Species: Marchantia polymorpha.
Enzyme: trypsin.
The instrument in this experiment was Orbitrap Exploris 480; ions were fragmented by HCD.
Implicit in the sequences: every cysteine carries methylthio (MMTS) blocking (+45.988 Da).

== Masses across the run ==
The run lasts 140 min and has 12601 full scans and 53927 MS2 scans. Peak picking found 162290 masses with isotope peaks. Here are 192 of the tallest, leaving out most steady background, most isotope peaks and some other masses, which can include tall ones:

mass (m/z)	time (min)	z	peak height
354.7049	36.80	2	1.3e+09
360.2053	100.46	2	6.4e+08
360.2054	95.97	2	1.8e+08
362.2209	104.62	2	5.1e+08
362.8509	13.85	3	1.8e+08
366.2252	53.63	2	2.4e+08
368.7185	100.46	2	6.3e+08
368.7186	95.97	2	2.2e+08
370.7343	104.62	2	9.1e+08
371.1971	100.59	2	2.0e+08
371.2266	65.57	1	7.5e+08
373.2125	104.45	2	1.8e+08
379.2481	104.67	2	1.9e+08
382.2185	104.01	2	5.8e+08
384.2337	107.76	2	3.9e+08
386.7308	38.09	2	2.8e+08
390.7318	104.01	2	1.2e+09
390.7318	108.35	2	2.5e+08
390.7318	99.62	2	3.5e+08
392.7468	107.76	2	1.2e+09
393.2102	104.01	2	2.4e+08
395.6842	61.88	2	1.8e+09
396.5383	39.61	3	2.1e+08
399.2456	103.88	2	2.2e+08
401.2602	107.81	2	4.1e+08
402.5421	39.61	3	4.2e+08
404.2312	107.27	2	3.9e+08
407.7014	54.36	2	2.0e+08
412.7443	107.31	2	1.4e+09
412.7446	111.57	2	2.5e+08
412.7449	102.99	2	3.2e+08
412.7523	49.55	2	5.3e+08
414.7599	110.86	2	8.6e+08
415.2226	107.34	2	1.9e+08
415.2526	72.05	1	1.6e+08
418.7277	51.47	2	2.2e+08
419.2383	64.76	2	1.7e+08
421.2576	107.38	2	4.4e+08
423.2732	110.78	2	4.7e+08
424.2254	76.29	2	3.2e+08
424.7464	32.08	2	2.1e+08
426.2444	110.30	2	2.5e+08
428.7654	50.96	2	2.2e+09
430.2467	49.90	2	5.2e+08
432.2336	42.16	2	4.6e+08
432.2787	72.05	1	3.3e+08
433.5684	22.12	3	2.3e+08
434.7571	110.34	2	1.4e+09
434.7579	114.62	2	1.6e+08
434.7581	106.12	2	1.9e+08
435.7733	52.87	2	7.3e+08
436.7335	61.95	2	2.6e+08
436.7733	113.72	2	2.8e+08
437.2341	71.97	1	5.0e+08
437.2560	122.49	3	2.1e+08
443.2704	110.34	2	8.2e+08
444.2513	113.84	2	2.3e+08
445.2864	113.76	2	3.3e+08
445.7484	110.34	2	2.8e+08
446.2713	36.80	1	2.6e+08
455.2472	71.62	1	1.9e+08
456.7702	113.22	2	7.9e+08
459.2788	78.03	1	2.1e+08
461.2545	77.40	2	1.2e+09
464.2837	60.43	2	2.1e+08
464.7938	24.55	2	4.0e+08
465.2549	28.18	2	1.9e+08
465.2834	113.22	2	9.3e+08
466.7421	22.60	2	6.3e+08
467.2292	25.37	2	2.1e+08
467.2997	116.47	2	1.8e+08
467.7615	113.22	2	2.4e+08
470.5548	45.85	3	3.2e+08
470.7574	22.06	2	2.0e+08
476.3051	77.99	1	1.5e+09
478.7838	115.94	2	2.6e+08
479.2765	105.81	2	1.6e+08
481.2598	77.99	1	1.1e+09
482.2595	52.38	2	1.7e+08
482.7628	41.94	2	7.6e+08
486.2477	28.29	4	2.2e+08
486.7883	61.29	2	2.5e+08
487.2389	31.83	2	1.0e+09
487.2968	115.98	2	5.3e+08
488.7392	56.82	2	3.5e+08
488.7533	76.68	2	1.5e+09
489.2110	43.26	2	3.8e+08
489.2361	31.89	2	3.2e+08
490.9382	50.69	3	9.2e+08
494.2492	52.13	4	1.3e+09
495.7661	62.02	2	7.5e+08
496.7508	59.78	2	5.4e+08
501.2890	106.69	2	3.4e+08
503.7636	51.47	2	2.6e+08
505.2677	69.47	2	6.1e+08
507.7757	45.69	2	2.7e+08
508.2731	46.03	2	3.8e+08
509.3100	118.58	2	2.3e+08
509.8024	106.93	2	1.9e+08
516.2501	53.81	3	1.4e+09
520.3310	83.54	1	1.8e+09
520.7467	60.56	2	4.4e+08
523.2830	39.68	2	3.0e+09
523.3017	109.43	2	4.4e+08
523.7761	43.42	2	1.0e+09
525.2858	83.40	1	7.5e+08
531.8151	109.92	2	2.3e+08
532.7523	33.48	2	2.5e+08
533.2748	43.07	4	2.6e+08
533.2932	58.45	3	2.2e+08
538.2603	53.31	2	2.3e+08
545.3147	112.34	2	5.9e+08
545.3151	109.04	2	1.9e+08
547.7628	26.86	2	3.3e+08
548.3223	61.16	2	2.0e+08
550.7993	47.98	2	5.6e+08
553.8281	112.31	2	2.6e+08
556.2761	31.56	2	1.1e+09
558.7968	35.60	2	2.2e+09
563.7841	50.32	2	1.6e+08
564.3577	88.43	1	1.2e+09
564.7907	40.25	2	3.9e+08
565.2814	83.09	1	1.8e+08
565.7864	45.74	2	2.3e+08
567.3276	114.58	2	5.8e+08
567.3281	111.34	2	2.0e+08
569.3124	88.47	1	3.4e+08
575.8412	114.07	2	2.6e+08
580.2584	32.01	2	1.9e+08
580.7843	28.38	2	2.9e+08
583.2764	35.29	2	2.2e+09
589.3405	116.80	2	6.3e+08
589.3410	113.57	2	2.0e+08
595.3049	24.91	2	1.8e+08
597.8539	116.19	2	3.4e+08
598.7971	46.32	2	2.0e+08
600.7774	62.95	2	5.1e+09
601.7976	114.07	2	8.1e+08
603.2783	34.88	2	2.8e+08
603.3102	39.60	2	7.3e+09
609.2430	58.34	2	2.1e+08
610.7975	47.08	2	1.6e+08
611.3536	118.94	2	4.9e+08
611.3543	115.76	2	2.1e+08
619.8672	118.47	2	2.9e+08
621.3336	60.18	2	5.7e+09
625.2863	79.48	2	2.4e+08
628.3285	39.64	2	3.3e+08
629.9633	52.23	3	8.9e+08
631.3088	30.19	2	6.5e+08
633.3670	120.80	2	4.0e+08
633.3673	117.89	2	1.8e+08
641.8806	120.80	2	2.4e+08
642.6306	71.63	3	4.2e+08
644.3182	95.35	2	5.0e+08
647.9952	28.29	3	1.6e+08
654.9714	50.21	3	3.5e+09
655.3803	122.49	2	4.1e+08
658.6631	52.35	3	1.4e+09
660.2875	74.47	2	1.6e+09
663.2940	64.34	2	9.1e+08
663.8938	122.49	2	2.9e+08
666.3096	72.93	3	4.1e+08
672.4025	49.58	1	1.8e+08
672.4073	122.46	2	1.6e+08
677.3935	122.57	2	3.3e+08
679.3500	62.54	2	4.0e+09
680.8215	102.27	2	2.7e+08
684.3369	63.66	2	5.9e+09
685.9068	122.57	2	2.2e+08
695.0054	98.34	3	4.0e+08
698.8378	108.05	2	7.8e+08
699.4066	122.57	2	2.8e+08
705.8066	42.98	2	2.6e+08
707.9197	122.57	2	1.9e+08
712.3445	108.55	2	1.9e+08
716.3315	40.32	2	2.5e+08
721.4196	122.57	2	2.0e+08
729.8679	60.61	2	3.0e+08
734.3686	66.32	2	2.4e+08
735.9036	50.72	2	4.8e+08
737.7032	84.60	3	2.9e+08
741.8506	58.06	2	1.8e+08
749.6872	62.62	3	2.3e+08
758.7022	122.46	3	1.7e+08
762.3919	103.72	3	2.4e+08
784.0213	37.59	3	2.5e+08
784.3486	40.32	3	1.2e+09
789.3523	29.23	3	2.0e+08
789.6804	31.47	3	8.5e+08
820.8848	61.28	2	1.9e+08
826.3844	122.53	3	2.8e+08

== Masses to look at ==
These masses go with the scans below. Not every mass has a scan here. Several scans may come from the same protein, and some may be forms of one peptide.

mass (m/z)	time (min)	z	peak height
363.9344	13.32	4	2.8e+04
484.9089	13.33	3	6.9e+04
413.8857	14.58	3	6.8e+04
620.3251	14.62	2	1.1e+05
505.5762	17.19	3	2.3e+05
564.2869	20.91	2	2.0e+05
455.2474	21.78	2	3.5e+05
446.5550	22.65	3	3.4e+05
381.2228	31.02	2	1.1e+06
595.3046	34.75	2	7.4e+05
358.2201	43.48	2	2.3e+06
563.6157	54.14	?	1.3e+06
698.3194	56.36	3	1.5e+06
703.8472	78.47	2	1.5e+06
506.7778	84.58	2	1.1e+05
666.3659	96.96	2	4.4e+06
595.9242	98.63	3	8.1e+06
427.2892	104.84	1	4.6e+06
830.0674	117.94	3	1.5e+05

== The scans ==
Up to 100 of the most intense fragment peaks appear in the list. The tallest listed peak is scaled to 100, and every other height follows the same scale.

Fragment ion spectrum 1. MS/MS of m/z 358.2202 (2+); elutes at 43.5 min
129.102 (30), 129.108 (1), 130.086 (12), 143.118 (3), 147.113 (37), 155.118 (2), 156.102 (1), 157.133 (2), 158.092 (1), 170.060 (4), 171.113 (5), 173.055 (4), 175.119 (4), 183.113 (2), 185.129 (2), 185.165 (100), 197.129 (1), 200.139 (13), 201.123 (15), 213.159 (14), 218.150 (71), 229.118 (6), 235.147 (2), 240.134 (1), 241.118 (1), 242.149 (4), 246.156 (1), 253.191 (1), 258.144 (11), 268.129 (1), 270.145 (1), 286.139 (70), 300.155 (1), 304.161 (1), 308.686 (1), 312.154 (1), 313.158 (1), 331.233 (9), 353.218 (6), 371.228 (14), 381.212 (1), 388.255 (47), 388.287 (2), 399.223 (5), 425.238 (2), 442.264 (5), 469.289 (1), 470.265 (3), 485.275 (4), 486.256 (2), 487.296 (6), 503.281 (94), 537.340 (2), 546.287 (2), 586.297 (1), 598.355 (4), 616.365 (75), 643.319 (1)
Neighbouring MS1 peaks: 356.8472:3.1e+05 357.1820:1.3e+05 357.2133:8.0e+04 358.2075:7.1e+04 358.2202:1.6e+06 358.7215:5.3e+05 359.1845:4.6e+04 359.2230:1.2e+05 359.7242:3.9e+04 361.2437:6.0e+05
Assigned peaks:
147.11  y1
218.15  y2
331.23  y3
388.26  y4
503.28  y5
616.37  y6
308.69  y6++
213.16  b2
129.10  y1-H2O
130.09  y1-NH3
200.14  y2-H2O
201.12  y2-NH3
371.23  y4-NH3
485.28  y5-H2O
486.26  y5-NH3
598.36  y6-H2O
185.17  a2
143.12  internal-GL-CO
157.13  internal-LA-CO
171.11  internal-GL
173.06  internal-DG
185.13  internal-LA
229.12  internal-LD
242.15  internal-GLA
286.14  internal-LDG
399.22  internal-LDGL
Rank 1: VLDGLAK
Certainty: almost certain

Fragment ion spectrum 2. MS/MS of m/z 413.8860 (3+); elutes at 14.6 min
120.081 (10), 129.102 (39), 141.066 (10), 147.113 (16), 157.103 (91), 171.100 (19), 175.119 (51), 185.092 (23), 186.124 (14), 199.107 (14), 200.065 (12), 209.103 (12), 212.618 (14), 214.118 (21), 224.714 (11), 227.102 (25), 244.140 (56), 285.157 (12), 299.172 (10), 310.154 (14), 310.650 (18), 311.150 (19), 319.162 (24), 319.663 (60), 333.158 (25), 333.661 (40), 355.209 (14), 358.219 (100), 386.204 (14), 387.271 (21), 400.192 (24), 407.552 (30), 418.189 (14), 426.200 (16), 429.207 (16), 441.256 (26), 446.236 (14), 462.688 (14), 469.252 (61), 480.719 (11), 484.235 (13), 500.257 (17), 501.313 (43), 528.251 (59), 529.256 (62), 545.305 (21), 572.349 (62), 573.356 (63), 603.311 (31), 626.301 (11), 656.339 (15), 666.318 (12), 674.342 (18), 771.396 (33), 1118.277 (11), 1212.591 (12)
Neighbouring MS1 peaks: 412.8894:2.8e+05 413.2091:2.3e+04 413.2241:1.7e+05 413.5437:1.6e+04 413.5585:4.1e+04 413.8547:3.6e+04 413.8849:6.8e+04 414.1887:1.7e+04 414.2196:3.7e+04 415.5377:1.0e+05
Assigned peaks:
147.11  y1
446.24  y4
545.31  y5
674.34  y6
771.40  y7
386.20  y7++
244.14  b2
171.10  b3++
469.25  b4
129.10  y1-H2O
429.21  y4-NH3
656.34  y6-H2O
441.26  a4
Rank 1: RSPQPEVNNAK
Certainty: almost certain
Likely also present: NREQHANLVR (3+, m/z 412.89): y1 175.12, y3 387.27, b3 400.19, y4 501.31, b4 528.25, y5 572.35

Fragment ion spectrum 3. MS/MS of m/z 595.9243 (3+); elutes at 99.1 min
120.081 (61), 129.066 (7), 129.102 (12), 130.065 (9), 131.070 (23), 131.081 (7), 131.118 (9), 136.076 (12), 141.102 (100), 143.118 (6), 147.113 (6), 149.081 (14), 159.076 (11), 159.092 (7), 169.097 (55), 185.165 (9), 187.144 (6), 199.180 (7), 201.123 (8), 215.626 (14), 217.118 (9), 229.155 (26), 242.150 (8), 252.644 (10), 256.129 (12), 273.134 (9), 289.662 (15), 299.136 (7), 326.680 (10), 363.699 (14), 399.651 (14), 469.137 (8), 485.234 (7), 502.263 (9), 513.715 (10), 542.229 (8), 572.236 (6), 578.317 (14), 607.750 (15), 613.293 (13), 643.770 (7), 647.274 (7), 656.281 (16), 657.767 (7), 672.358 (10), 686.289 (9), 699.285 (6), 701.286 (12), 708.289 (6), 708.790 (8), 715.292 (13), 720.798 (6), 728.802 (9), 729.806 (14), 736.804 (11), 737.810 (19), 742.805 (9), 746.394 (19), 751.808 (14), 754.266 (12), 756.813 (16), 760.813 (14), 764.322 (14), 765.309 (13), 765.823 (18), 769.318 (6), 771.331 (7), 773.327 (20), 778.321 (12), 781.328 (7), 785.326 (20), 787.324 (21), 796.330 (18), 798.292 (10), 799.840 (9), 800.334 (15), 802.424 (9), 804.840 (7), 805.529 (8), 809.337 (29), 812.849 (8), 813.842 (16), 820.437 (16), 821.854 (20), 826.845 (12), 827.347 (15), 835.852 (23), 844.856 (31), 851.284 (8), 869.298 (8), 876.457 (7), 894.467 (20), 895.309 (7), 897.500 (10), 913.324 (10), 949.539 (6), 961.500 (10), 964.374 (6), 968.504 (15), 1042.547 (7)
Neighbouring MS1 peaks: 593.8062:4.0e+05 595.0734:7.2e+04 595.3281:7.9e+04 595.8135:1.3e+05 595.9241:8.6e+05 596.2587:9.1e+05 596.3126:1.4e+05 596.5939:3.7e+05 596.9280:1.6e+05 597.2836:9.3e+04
Assigned peaks: none
Rank 1: no peptide assigned

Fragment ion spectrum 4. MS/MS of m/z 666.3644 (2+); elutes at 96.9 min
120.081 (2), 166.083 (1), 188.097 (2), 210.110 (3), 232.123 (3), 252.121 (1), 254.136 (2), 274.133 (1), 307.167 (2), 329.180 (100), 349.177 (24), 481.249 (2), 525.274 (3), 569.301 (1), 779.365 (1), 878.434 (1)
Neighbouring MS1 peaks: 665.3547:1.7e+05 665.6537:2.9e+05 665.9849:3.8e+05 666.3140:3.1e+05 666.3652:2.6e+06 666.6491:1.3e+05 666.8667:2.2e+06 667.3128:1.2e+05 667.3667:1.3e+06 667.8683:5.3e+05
Assigned peaks: none
Rank 1: unassigned

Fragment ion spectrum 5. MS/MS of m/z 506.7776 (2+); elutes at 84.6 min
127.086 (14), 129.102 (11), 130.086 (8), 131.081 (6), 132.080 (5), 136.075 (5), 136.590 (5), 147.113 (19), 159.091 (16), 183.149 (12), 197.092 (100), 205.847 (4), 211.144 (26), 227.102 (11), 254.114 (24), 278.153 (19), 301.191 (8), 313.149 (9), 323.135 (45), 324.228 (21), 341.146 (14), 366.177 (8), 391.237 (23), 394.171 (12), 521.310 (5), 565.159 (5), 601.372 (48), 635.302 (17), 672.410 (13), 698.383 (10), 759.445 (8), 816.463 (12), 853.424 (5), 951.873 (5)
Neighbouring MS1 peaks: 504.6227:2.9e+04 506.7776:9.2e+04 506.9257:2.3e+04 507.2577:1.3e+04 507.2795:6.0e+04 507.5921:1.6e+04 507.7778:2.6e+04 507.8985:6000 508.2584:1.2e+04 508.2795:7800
Assigned peaks:
147.11  y1
278.15  y2
391.24  y3
601.37  y5
301.19  y5++
672.41  y6
759.45  y7
816.46  y8
197.09  b2
254.11  b3
341.15  b4
129.10  y1-H2O
130.09  y1-NH3
323.14  b4-H2O
394.17  b5-H2O
313.15  a4
183.15  internal-PL-CO
211.14  internal-PL
324.23  internal-PLI
Rank 1: VN[Ammonia-loss]GSAPLIMK
Certainty: more likely than not

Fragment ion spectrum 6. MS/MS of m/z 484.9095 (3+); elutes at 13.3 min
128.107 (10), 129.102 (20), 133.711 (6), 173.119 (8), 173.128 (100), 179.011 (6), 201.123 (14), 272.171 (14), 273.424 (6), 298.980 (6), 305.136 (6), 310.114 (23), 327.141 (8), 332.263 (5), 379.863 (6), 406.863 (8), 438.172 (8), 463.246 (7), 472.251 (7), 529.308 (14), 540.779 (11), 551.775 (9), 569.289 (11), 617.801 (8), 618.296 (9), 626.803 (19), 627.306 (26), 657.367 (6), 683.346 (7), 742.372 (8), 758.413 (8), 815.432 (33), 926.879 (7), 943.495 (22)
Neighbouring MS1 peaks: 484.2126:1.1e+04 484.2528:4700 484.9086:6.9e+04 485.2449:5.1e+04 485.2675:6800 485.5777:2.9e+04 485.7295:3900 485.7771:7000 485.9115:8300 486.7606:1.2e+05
Assigned peaks:
272.17  y2
529.31  y4
657.37  y5
758.41  y6
815.43  y7
943.50  y8
472.25  y8++
540.78  y9++
569.29  y10++
379.86  y10+++
626.80  y11++
683.35  y12++
201.12  b2
463.25  y8-H2O++
617.80  y11-H2O++
618.30  y11-NH3++
173.13  a2
310.11  internal-DGH
438.17  internal-DGHQ
627.31  y11++ M+1
Rank 1: SIDGHQGTQEKPR
Certainty: almost certain

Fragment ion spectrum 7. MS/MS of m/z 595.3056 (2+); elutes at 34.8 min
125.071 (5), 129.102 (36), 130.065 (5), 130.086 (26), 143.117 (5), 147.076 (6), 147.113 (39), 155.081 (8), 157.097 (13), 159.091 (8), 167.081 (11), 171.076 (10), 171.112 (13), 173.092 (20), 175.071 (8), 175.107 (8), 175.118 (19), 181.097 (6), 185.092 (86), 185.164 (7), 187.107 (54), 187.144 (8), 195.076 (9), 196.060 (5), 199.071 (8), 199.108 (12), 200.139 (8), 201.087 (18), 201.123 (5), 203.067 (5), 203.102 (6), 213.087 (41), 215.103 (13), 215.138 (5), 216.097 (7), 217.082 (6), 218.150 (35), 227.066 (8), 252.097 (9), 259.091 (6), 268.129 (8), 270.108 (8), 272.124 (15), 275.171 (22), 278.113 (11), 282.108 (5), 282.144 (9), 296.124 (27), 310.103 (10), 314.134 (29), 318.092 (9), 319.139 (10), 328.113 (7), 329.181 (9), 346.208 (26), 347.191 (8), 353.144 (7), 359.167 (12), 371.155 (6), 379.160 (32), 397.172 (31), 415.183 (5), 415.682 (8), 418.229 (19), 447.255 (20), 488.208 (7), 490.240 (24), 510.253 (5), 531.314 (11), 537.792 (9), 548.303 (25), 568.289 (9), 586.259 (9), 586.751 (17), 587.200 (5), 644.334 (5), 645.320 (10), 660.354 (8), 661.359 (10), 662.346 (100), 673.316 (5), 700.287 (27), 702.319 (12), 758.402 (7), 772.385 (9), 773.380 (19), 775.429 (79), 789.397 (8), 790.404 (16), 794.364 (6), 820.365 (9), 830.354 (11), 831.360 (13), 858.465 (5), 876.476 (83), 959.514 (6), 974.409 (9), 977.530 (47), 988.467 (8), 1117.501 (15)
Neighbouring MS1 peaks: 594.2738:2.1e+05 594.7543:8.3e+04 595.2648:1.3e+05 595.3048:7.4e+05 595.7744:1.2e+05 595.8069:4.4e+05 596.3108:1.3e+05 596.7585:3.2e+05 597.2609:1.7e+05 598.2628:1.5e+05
Assigned peaks:
147.11  y1
218.15  y2
275.17  y3
346.21  y4
447.26  y5
548.30  y6
662.35  y7
775.43  y8
876.48  y9
977.53  y10
537.79  y11++
213.09  b2
314.13  b3
415.18  b4
129.10  y1-H2O
130.09  y1-NH3
200.14  y2-H2O
201.12  y2-NH3
329.18  y4-NH3
644.33  y7-H2O
645.32  y7-NH3
758.40  y8-NH3
858.47  y9-H2O
959.51  y10-H2O
195.08  b2-H2O
296.12  b3-H2O
397.17  b4-H2O
510.25  b5-H2O
185.09  a2
155.08  internal-TA-H2O
171.11  internal-PT-CO
173.09  internal-TA
175.11  internal-TT-CO
181.10  internal-PT-H2O
187.14  internal-TI-CO
199.11  internal-PT
203.10  internal-TT
215.14  internal-TI
216.10  internal-NT
Rank 1: DPTTINTTAGAK
Certainty: almost certain

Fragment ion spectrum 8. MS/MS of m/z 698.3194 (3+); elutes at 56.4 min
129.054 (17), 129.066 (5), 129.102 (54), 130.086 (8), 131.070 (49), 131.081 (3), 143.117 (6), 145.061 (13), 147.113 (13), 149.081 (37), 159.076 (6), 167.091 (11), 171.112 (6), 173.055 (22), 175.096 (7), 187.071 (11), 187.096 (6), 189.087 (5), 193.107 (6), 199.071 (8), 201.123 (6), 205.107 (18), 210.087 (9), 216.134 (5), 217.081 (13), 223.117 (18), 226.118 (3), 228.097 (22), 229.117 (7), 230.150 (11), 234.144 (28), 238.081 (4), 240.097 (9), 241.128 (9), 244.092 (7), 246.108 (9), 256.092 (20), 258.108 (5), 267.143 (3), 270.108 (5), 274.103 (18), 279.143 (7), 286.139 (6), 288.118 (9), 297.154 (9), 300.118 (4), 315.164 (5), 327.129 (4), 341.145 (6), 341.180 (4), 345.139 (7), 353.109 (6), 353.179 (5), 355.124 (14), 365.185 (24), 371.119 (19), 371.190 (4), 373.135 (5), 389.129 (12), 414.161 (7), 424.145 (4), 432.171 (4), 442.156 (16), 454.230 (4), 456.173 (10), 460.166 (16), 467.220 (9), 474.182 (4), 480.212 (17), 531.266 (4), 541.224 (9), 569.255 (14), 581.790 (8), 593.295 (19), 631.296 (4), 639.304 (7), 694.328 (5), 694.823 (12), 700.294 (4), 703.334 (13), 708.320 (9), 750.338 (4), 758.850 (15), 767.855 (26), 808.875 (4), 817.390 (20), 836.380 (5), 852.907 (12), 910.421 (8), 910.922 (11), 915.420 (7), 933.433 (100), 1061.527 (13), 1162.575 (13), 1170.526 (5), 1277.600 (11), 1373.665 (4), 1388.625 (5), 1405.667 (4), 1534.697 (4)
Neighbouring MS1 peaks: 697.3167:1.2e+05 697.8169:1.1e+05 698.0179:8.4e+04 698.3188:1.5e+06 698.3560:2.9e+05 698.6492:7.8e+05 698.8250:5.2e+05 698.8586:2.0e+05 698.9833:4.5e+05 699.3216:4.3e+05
Assigned peaks:
147.11  y1
234.14  y2
365.19  y3
480.21  y4
593.30  y5
297.15  y5++
708.32  y6
836.38  y7
933.43  y8
467.22  y8++
1061.53  y9
531.27  y9++
1162.58  y10
581.79  y10++
1277.60  y11
639.30  y11++
1405.67  y12
703.33  y12++
1534.70  y13
767.86  y13++
817.39  y14++
852.91  y15++
910.42  y16++
173.06  b2
274.10  b3
389.13  b4
460.17  b5
129.10  y1-H2O
130.09  y1-NH3
216.13  y2-H2O
915.42  y8-H2O
1388.63  y12-NH3
694.33  y12-H2O++
694.82  y12-NH3++
758.85  y13-H2O++
808.88  y14-NH3++
256.09  b3-H2O
371.12  b4-H2O
442.16  b5-H2O
541.22  b6-H2O
145.06  a2
246.11  a3
432.17  a5
131.08  internal-GT-CO
143.12  internal-AV-CO
159.08  internal-GT
171.11  internal-AV
187.07  internal-DA
189.09  internal-TD-CO
199.07  internal-TD-H2O
201.12  internal-VE-CO
217.08  internal-TD
226.12  internal-PQ
229.12  internal-VE
230.15  internal-TK
240.10  internal-EQ-H2O
244.09  internal-QD
258.11  internal-EQ
270.11  internal-TDA-H2O
286.14  internal-DAV
288.12  internal-TDA
327.13  internal-QDT-H2O
341.15  internal-PQD
345.14  internal-QDT
355.12  internal-EQD-H2O
373.14  internal-EQD
454.23  internal-PQDI
474.18  internal-EQDT
569.26  internal-PQDID
700.29  internal-PQDIDM
910.92  y16++ M+1
Rank 1: DGTDAVEQDTKPQDIDMSK
Certainty: highly likely

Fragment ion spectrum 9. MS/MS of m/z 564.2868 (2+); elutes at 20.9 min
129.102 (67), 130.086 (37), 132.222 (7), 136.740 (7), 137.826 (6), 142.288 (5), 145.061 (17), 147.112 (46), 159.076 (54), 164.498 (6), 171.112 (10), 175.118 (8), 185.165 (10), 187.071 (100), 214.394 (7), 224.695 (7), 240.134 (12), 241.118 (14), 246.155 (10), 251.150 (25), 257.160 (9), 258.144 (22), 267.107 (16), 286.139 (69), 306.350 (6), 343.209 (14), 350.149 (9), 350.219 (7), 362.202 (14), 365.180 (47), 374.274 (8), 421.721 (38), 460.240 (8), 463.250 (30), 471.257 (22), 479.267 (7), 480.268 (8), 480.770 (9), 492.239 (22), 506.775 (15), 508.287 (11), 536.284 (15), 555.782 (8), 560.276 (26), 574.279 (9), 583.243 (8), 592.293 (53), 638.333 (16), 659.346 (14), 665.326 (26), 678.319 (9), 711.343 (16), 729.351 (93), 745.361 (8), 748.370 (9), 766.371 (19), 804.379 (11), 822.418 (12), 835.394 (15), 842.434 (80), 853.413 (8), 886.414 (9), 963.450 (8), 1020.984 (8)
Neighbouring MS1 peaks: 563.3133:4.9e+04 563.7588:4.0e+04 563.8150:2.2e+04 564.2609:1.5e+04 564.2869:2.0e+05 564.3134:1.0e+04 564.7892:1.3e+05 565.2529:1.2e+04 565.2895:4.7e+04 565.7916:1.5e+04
Assigned peaks:
147.11  y1
362.20  y3
463.25  y4
592.29  y5
729.35  y6
365.18  y6++
842.43  y7
421.72  y7++
471.26  y8++
506.78  y9++
187.07  b2
286.14  b3
536.28  b5
665.33  b6
766.37  b7
129.10  y1-H2O
130.09  y1-NH3
257.16  y2-H2O
574.28  y5-H2O
711.34  y6-H2O
835.39  b8-H2O
963.45  b9-H2O
159.08  a2
258.14  a3
508.29  a5
171.11  internal-AV
251.15  internal-LH
267.11  internal-HE
350.22  internal-VLH
Rank 1: DAVLHETSQK
Certainty: almost certain

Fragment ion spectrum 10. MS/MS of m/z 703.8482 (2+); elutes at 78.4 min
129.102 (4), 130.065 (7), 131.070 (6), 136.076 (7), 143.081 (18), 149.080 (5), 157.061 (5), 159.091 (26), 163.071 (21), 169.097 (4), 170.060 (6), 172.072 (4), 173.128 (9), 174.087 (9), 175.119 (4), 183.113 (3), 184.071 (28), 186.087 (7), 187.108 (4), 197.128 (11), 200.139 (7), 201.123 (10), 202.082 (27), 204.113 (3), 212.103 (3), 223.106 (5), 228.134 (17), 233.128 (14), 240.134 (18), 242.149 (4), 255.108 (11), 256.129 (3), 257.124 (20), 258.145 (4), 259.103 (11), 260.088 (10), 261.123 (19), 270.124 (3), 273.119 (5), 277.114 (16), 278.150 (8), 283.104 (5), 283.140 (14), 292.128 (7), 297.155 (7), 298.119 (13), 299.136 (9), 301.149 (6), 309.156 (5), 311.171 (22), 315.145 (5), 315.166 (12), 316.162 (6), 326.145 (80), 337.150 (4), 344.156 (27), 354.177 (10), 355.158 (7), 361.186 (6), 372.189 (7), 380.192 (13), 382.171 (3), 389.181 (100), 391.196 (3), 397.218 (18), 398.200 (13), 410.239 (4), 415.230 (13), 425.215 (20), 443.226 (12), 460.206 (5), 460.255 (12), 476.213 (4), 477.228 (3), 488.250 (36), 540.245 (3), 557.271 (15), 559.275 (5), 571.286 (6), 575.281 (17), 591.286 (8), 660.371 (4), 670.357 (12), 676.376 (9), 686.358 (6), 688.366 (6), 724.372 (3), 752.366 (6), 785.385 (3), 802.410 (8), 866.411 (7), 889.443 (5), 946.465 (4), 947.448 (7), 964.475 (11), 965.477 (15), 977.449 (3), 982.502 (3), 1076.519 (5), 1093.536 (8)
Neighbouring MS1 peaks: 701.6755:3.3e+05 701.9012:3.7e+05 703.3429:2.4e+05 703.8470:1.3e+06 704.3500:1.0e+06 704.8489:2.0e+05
Assigned peaks: none
Rank 1: no peptide assigned

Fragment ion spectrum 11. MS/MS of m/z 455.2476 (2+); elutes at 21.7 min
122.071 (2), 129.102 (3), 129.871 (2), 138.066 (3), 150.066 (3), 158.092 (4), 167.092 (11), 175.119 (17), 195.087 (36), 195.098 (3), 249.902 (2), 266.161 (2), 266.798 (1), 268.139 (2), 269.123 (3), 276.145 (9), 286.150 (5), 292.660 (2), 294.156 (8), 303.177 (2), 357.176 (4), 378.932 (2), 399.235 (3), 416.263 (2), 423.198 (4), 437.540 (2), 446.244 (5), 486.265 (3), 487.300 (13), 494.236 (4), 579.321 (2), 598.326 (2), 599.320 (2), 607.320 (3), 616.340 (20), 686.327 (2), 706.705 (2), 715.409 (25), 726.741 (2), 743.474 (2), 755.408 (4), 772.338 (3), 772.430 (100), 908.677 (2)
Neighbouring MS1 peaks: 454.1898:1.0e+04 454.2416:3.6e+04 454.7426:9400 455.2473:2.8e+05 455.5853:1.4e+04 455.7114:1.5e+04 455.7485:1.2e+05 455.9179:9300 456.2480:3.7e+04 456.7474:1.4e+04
Assigned peaks:
175.12  y1
303.18  y2
416.26  y3
487.30  y4
616.34  y5
715.41  y6
772.43  y7
195.09  b2
294.16  b3
423.20  b4
494.24  b5
607.32  b6
158.09  y1-NH3
286.15  y2-NH3
399.24  y3-NH3
598.33  y5-H2O
599.32  y5-NH3
755.41  y7-NH3
276.15  b3-H2O
167.09  a2
266.16  a3
579.32  a6
446.24  parent-H2O++
357.18  internal-GVEA
Rank 1: HGVEALQR
Certainty: almost certain

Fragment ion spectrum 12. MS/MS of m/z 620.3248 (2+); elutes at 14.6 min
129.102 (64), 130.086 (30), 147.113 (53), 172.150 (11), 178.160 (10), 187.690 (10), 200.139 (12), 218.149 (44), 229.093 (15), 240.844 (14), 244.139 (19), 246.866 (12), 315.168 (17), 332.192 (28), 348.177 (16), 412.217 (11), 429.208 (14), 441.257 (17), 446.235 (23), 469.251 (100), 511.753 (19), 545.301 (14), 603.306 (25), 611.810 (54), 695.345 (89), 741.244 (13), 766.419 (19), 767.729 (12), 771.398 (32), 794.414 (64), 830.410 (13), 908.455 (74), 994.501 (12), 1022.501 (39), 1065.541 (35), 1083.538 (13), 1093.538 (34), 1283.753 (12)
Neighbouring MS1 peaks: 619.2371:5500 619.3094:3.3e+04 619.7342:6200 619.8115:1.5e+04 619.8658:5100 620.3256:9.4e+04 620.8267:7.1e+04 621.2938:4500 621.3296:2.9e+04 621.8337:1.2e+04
The same neutral mass as scan 2, in a different charge state and at about the same time. Recurring here: that scan's b2, b4, y1, y4, y5 and y7.
Assigned peaks:
147.11  y1
218.15  y2
332.19  y3
446.24  y4
545.30  y5
771.40  y7
1083.54  y10
244.14  b2
469.25  b4
695.35  b6
348.18  b6++
794.41  b7
908.46  b8
1022.50  b9
511.75  b9++
1093.54  b10
129.10  y1-H2O
130.09  y1-NH3
200.14  y2-H2O
315.17  y3-NH3
429.21  y4-NH3
441.26  a4
766.42  a7
994.50  a9
1065.54  a10
611.81  parent-NH3++
229.09  internal-NN
Rank 1: RSPQPEVNNAK
Certainty: almost certain

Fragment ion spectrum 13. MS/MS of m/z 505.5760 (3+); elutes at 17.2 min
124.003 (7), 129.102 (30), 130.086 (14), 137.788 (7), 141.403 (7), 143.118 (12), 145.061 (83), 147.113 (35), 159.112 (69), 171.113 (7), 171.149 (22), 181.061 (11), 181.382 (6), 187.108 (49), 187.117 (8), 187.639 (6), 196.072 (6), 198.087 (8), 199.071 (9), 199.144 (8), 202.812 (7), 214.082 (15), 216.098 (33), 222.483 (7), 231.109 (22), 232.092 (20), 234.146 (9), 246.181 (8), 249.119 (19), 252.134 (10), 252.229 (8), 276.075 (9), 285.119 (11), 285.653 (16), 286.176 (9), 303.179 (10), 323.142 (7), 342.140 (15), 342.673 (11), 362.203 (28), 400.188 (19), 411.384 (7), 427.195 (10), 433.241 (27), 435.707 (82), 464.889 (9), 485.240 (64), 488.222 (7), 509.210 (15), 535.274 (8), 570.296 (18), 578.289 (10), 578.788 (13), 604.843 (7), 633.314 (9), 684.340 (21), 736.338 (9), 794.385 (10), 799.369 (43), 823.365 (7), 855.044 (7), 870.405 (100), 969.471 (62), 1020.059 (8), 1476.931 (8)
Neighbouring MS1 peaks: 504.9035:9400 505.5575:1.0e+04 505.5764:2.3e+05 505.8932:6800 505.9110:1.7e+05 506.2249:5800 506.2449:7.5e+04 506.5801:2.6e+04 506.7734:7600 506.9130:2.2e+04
Assigned peaks:
147.11  y1
234.15  y2
362.20  y4
433.24  y5
570.30  y6
285.65  y6++
684.34  y7
342.67  y7++
799.37  y8
400.19  y8++
870.41  y9
435.71  y9++
969.47  y10
485.24  y10++
578.29  y12++
145.06  b2
232.09  b3
129.10  y1-H2O
130.09  y1-NH3
427.20  y9-NH3++
633.31  y13-H2O++
214.08  b3-H2O
342.14  b4-H2O
143.12  internal-VA-CO
159.11  internal-SV-CO
171.11  internal-VA
171.15  internal-VV-CO
187.11  internal-SV
198.09  internal-SQ-H2O
199.14  internal-VV
216.10  internal-SQ
286.18  internal-SVV
578.79  y12++ M+1
Rank 1: SGSQSVVADNHAAGSK
Certainty: almost certain

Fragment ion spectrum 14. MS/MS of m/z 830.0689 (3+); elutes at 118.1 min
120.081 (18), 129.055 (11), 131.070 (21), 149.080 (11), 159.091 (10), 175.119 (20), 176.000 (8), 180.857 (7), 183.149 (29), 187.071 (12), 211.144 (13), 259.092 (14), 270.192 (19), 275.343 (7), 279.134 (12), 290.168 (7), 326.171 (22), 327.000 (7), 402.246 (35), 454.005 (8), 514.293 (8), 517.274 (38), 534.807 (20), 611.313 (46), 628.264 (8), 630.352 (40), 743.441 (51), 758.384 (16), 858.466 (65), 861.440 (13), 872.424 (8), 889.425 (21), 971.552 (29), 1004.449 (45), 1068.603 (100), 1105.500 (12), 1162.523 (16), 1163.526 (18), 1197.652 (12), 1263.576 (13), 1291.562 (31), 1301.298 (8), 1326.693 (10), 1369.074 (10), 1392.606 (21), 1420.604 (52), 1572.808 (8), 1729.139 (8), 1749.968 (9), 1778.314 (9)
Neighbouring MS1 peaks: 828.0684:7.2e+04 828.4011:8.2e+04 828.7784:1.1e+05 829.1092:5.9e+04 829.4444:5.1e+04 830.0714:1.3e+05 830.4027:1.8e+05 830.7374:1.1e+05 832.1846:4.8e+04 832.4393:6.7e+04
Assigned peaks:
175.12  y1
402.25  y3
517.27  y4
630.35  y5
743.44  y6
858.47  y7
971.55  y8
1068.60  y9
534.81  y9++
1197.65  y10
1326.69  y11
270.19  b2
611.31  b5
758.38  b6
889.43  b7
1004.45  b8
1105.50  b9
1162.52  b10
1291.56  b11
1420.60  b12
1392.61  a12
183.15  internal-LP-CO
187.07  internal-GE
211.14  internal-LP
259.09  internal-EE
326.17  internal-PLD
120.08  F immonium
1163.53  b10 M+1
Rank 1: RLPEDFMDTGEEPLDLLDVQR
Certainty: almost certain

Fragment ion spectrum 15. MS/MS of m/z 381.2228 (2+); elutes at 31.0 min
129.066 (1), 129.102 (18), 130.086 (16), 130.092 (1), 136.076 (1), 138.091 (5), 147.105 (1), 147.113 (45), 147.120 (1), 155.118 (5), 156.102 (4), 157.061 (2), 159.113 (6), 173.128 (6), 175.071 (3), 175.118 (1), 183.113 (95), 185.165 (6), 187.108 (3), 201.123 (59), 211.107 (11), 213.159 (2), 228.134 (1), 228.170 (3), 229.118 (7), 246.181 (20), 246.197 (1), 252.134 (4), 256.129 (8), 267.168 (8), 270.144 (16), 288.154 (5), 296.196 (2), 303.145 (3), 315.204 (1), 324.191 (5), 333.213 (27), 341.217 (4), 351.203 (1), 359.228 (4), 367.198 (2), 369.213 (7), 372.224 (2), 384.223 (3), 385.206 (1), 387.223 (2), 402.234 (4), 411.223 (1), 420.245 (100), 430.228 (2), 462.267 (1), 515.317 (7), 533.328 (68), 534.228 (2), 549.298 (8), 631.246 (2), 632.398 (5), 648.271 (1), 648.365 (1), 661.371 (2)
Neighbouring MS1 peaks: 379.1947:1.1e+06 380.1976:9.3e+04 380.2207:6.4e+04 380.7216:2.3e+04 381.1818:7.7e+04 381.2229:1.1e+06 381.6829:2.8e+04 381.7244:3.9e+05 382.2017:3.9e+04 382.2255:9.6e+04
Assigned peaks:
147.11  y1
246.18  y2
333.21  y3
420.25  y4
533.33  y5
267.17  y5++
632.40  y6
229.12  b2
129.10  y1-H2O
130.09  y1-NH3
228.17  y2-H2O
315.20  y3-H2O
402.23  y4-H2O
515.32  y5-H2O
211.11  b2-H2O
324.19  b3-H2O
411.22  b4-H2O
201.12  a2
157.06  internal-SS-H2O
159.11  internal-SV-CO
175.07  internal-SS
185.17  internal-VL-CO
187.11  internal-SV
213.16  internal-VL
270.14  internal-LSS-H2O
288.15  internal-LSS
387.22  internal-VLSS
Rank 1: EVLSSVK
Certainty: almost certain

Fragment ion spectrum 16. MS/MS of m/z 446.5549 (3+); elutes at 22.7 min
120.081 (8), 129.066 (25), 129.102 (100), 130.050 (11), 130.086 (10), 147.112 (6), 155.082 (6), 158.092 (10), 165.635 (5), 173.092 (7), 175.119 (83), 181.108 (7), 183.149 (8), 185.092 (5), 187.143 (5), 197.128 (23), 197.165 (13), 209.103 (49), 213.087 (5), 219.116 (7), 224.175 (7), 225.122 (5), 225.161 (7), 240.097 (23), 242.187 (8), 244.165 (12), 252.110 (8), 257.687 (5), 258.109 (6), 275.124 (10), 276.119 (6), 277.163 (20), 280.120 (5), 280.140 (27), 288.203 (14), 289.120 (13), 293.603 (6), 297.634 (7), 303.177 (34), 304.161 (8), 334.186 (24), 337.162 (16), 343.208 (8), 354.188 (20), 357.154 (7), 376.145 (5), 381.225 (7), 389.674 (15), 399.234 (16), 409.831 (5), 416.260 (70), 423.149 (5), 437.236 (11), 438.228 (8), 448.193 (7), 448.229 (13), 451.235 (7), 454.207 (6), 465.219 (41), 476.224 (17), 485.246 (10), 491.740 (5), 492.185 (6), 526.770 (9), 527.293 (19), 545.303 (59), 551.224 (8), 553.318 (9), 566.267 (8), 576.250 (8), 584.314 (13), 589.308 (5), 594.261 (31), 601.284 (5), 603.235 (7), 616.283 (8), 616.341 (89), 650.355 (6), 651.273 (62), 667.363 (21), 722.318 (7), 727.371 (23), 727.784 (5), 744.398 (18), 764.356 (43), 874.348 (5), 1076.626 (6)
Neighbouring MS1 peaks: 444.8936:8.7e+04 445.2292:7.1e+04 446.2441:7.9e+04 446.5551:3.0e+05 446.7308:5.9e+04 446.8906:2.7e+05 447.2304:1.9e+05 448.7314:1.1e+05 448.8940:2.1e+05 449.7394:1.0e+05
Assigned peaks:
175.12  y1
288.20  y2
416.26  y3
545.30  y4
616.34  y5
744.40  y6
209.10  b2
280.14  b3
337.16  b4
465.22  b5
594.26  b6
297.63  b6++
722.32  b7
158.09  y1-NH3
399.23  y3-NH3
527.29  y4-H2O
727.37  y6-NH3
448.19  b5-NH3
576.25  b6-H2O
289.12  b6-NH3++
181.11  a2
566.27  a6
129.07  internal-AG
240.10  internal-QE-H2O
258.11  internal-QE
Rank 1: AHAGQEQAEQLR
Certainty: almost certain

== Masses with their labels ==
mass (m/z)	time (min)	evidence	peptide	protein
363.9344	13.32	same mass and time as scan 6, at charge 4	SIDGHQGTQEKPR	Uncharacterized protein (A0A176W837)
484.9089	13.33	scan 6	SIDGHQGTQEKPR	Uncharacterized protein (A0A176W837)
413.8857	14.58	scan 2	RSPQPEVNNAK	DCD domain-containing protein (A0AAF6BRI3)
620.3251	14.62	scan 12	RSPQPEVNNAK	DCD domain-containing protein (A0AAF6BRI3)
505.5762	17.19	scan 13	SGSQSVVADNHAAGSK	DCD domain-containing protein (A0AAF6BRI3)
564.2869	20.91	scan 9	DAVLHETSQK	Uncharacterized protein (A0A176W837)
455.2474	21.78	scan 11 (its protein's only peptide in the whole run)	HGVEALQR	Aminoalcoholphosphotransferase (A0AAF6BP82) (rests on one peptide)
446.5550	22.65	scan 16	AHAGQEQAEQLR	Uncharacterized protein (A0A176W837)
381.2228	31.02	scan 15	EVLSSVK	Ribosomal RNA-processing protein 12-like conserved domain-containing protein (A0AAF6AU24)
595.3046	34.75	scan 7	DPTTINTTAGAK	ABC transporter domain-containing protein (A0A176WB83)
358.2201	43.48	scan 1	VLDGLAK	Uncharacterized protein (A0A176W6R4)
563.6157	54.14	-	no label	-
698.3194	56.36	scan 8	DGTDAVEQDTKPQDIDMSK	ABC transporter domain-containing protein (A0A176WB83)
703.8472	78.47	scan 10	no label	-
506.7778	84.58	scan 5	VN[Ammonia-loss]GSAPLIMK (uncertain)	ABC transporter domain-containing protein (A0A176WB83), if the peptide is right
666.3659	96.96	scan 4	no label	-
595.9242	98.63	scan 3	no label	-
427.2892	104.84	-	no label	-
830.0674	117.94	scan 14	RLPEDFMDTGEEPLDLLDVQR	Ribosomal RNA-processing protein 12-like conserved domain-containing protein (A0AAF6AU24)

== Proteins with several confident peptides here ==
- Scans 2, 12 and 13: 2 peptides of DCD domain-containing protein (Mp_6g13020, A0AAF6BRI3). These scans cover residues 6-16 and 535-550 of its 1381 residues.
- Scans 6, 9 and 16: 3 peptides of Uncharacterized protein (AXG93_1862s1210, A0A176W837). These scans cover residues 1538-1550, 1598-1609 and 2485-2494 of its 3466 residues.
- Scans 7 and 8: 2 peptides of ABC transporter domain-containing protein (AXG93_4201s1400, A0A176WB83). These scans cover residues 277-288 and 299-317 of its 742 residues. Scan 5 may belong here too.
- Scans 14 and 15: 2 peptides of Ribosomal RNA-processing protein 12-like conserved domain-containing protein (Mp_1g25050, A0AAF6AU24). These scans cover residues 1103-1123 and 1126-1132 of its 1306 residues.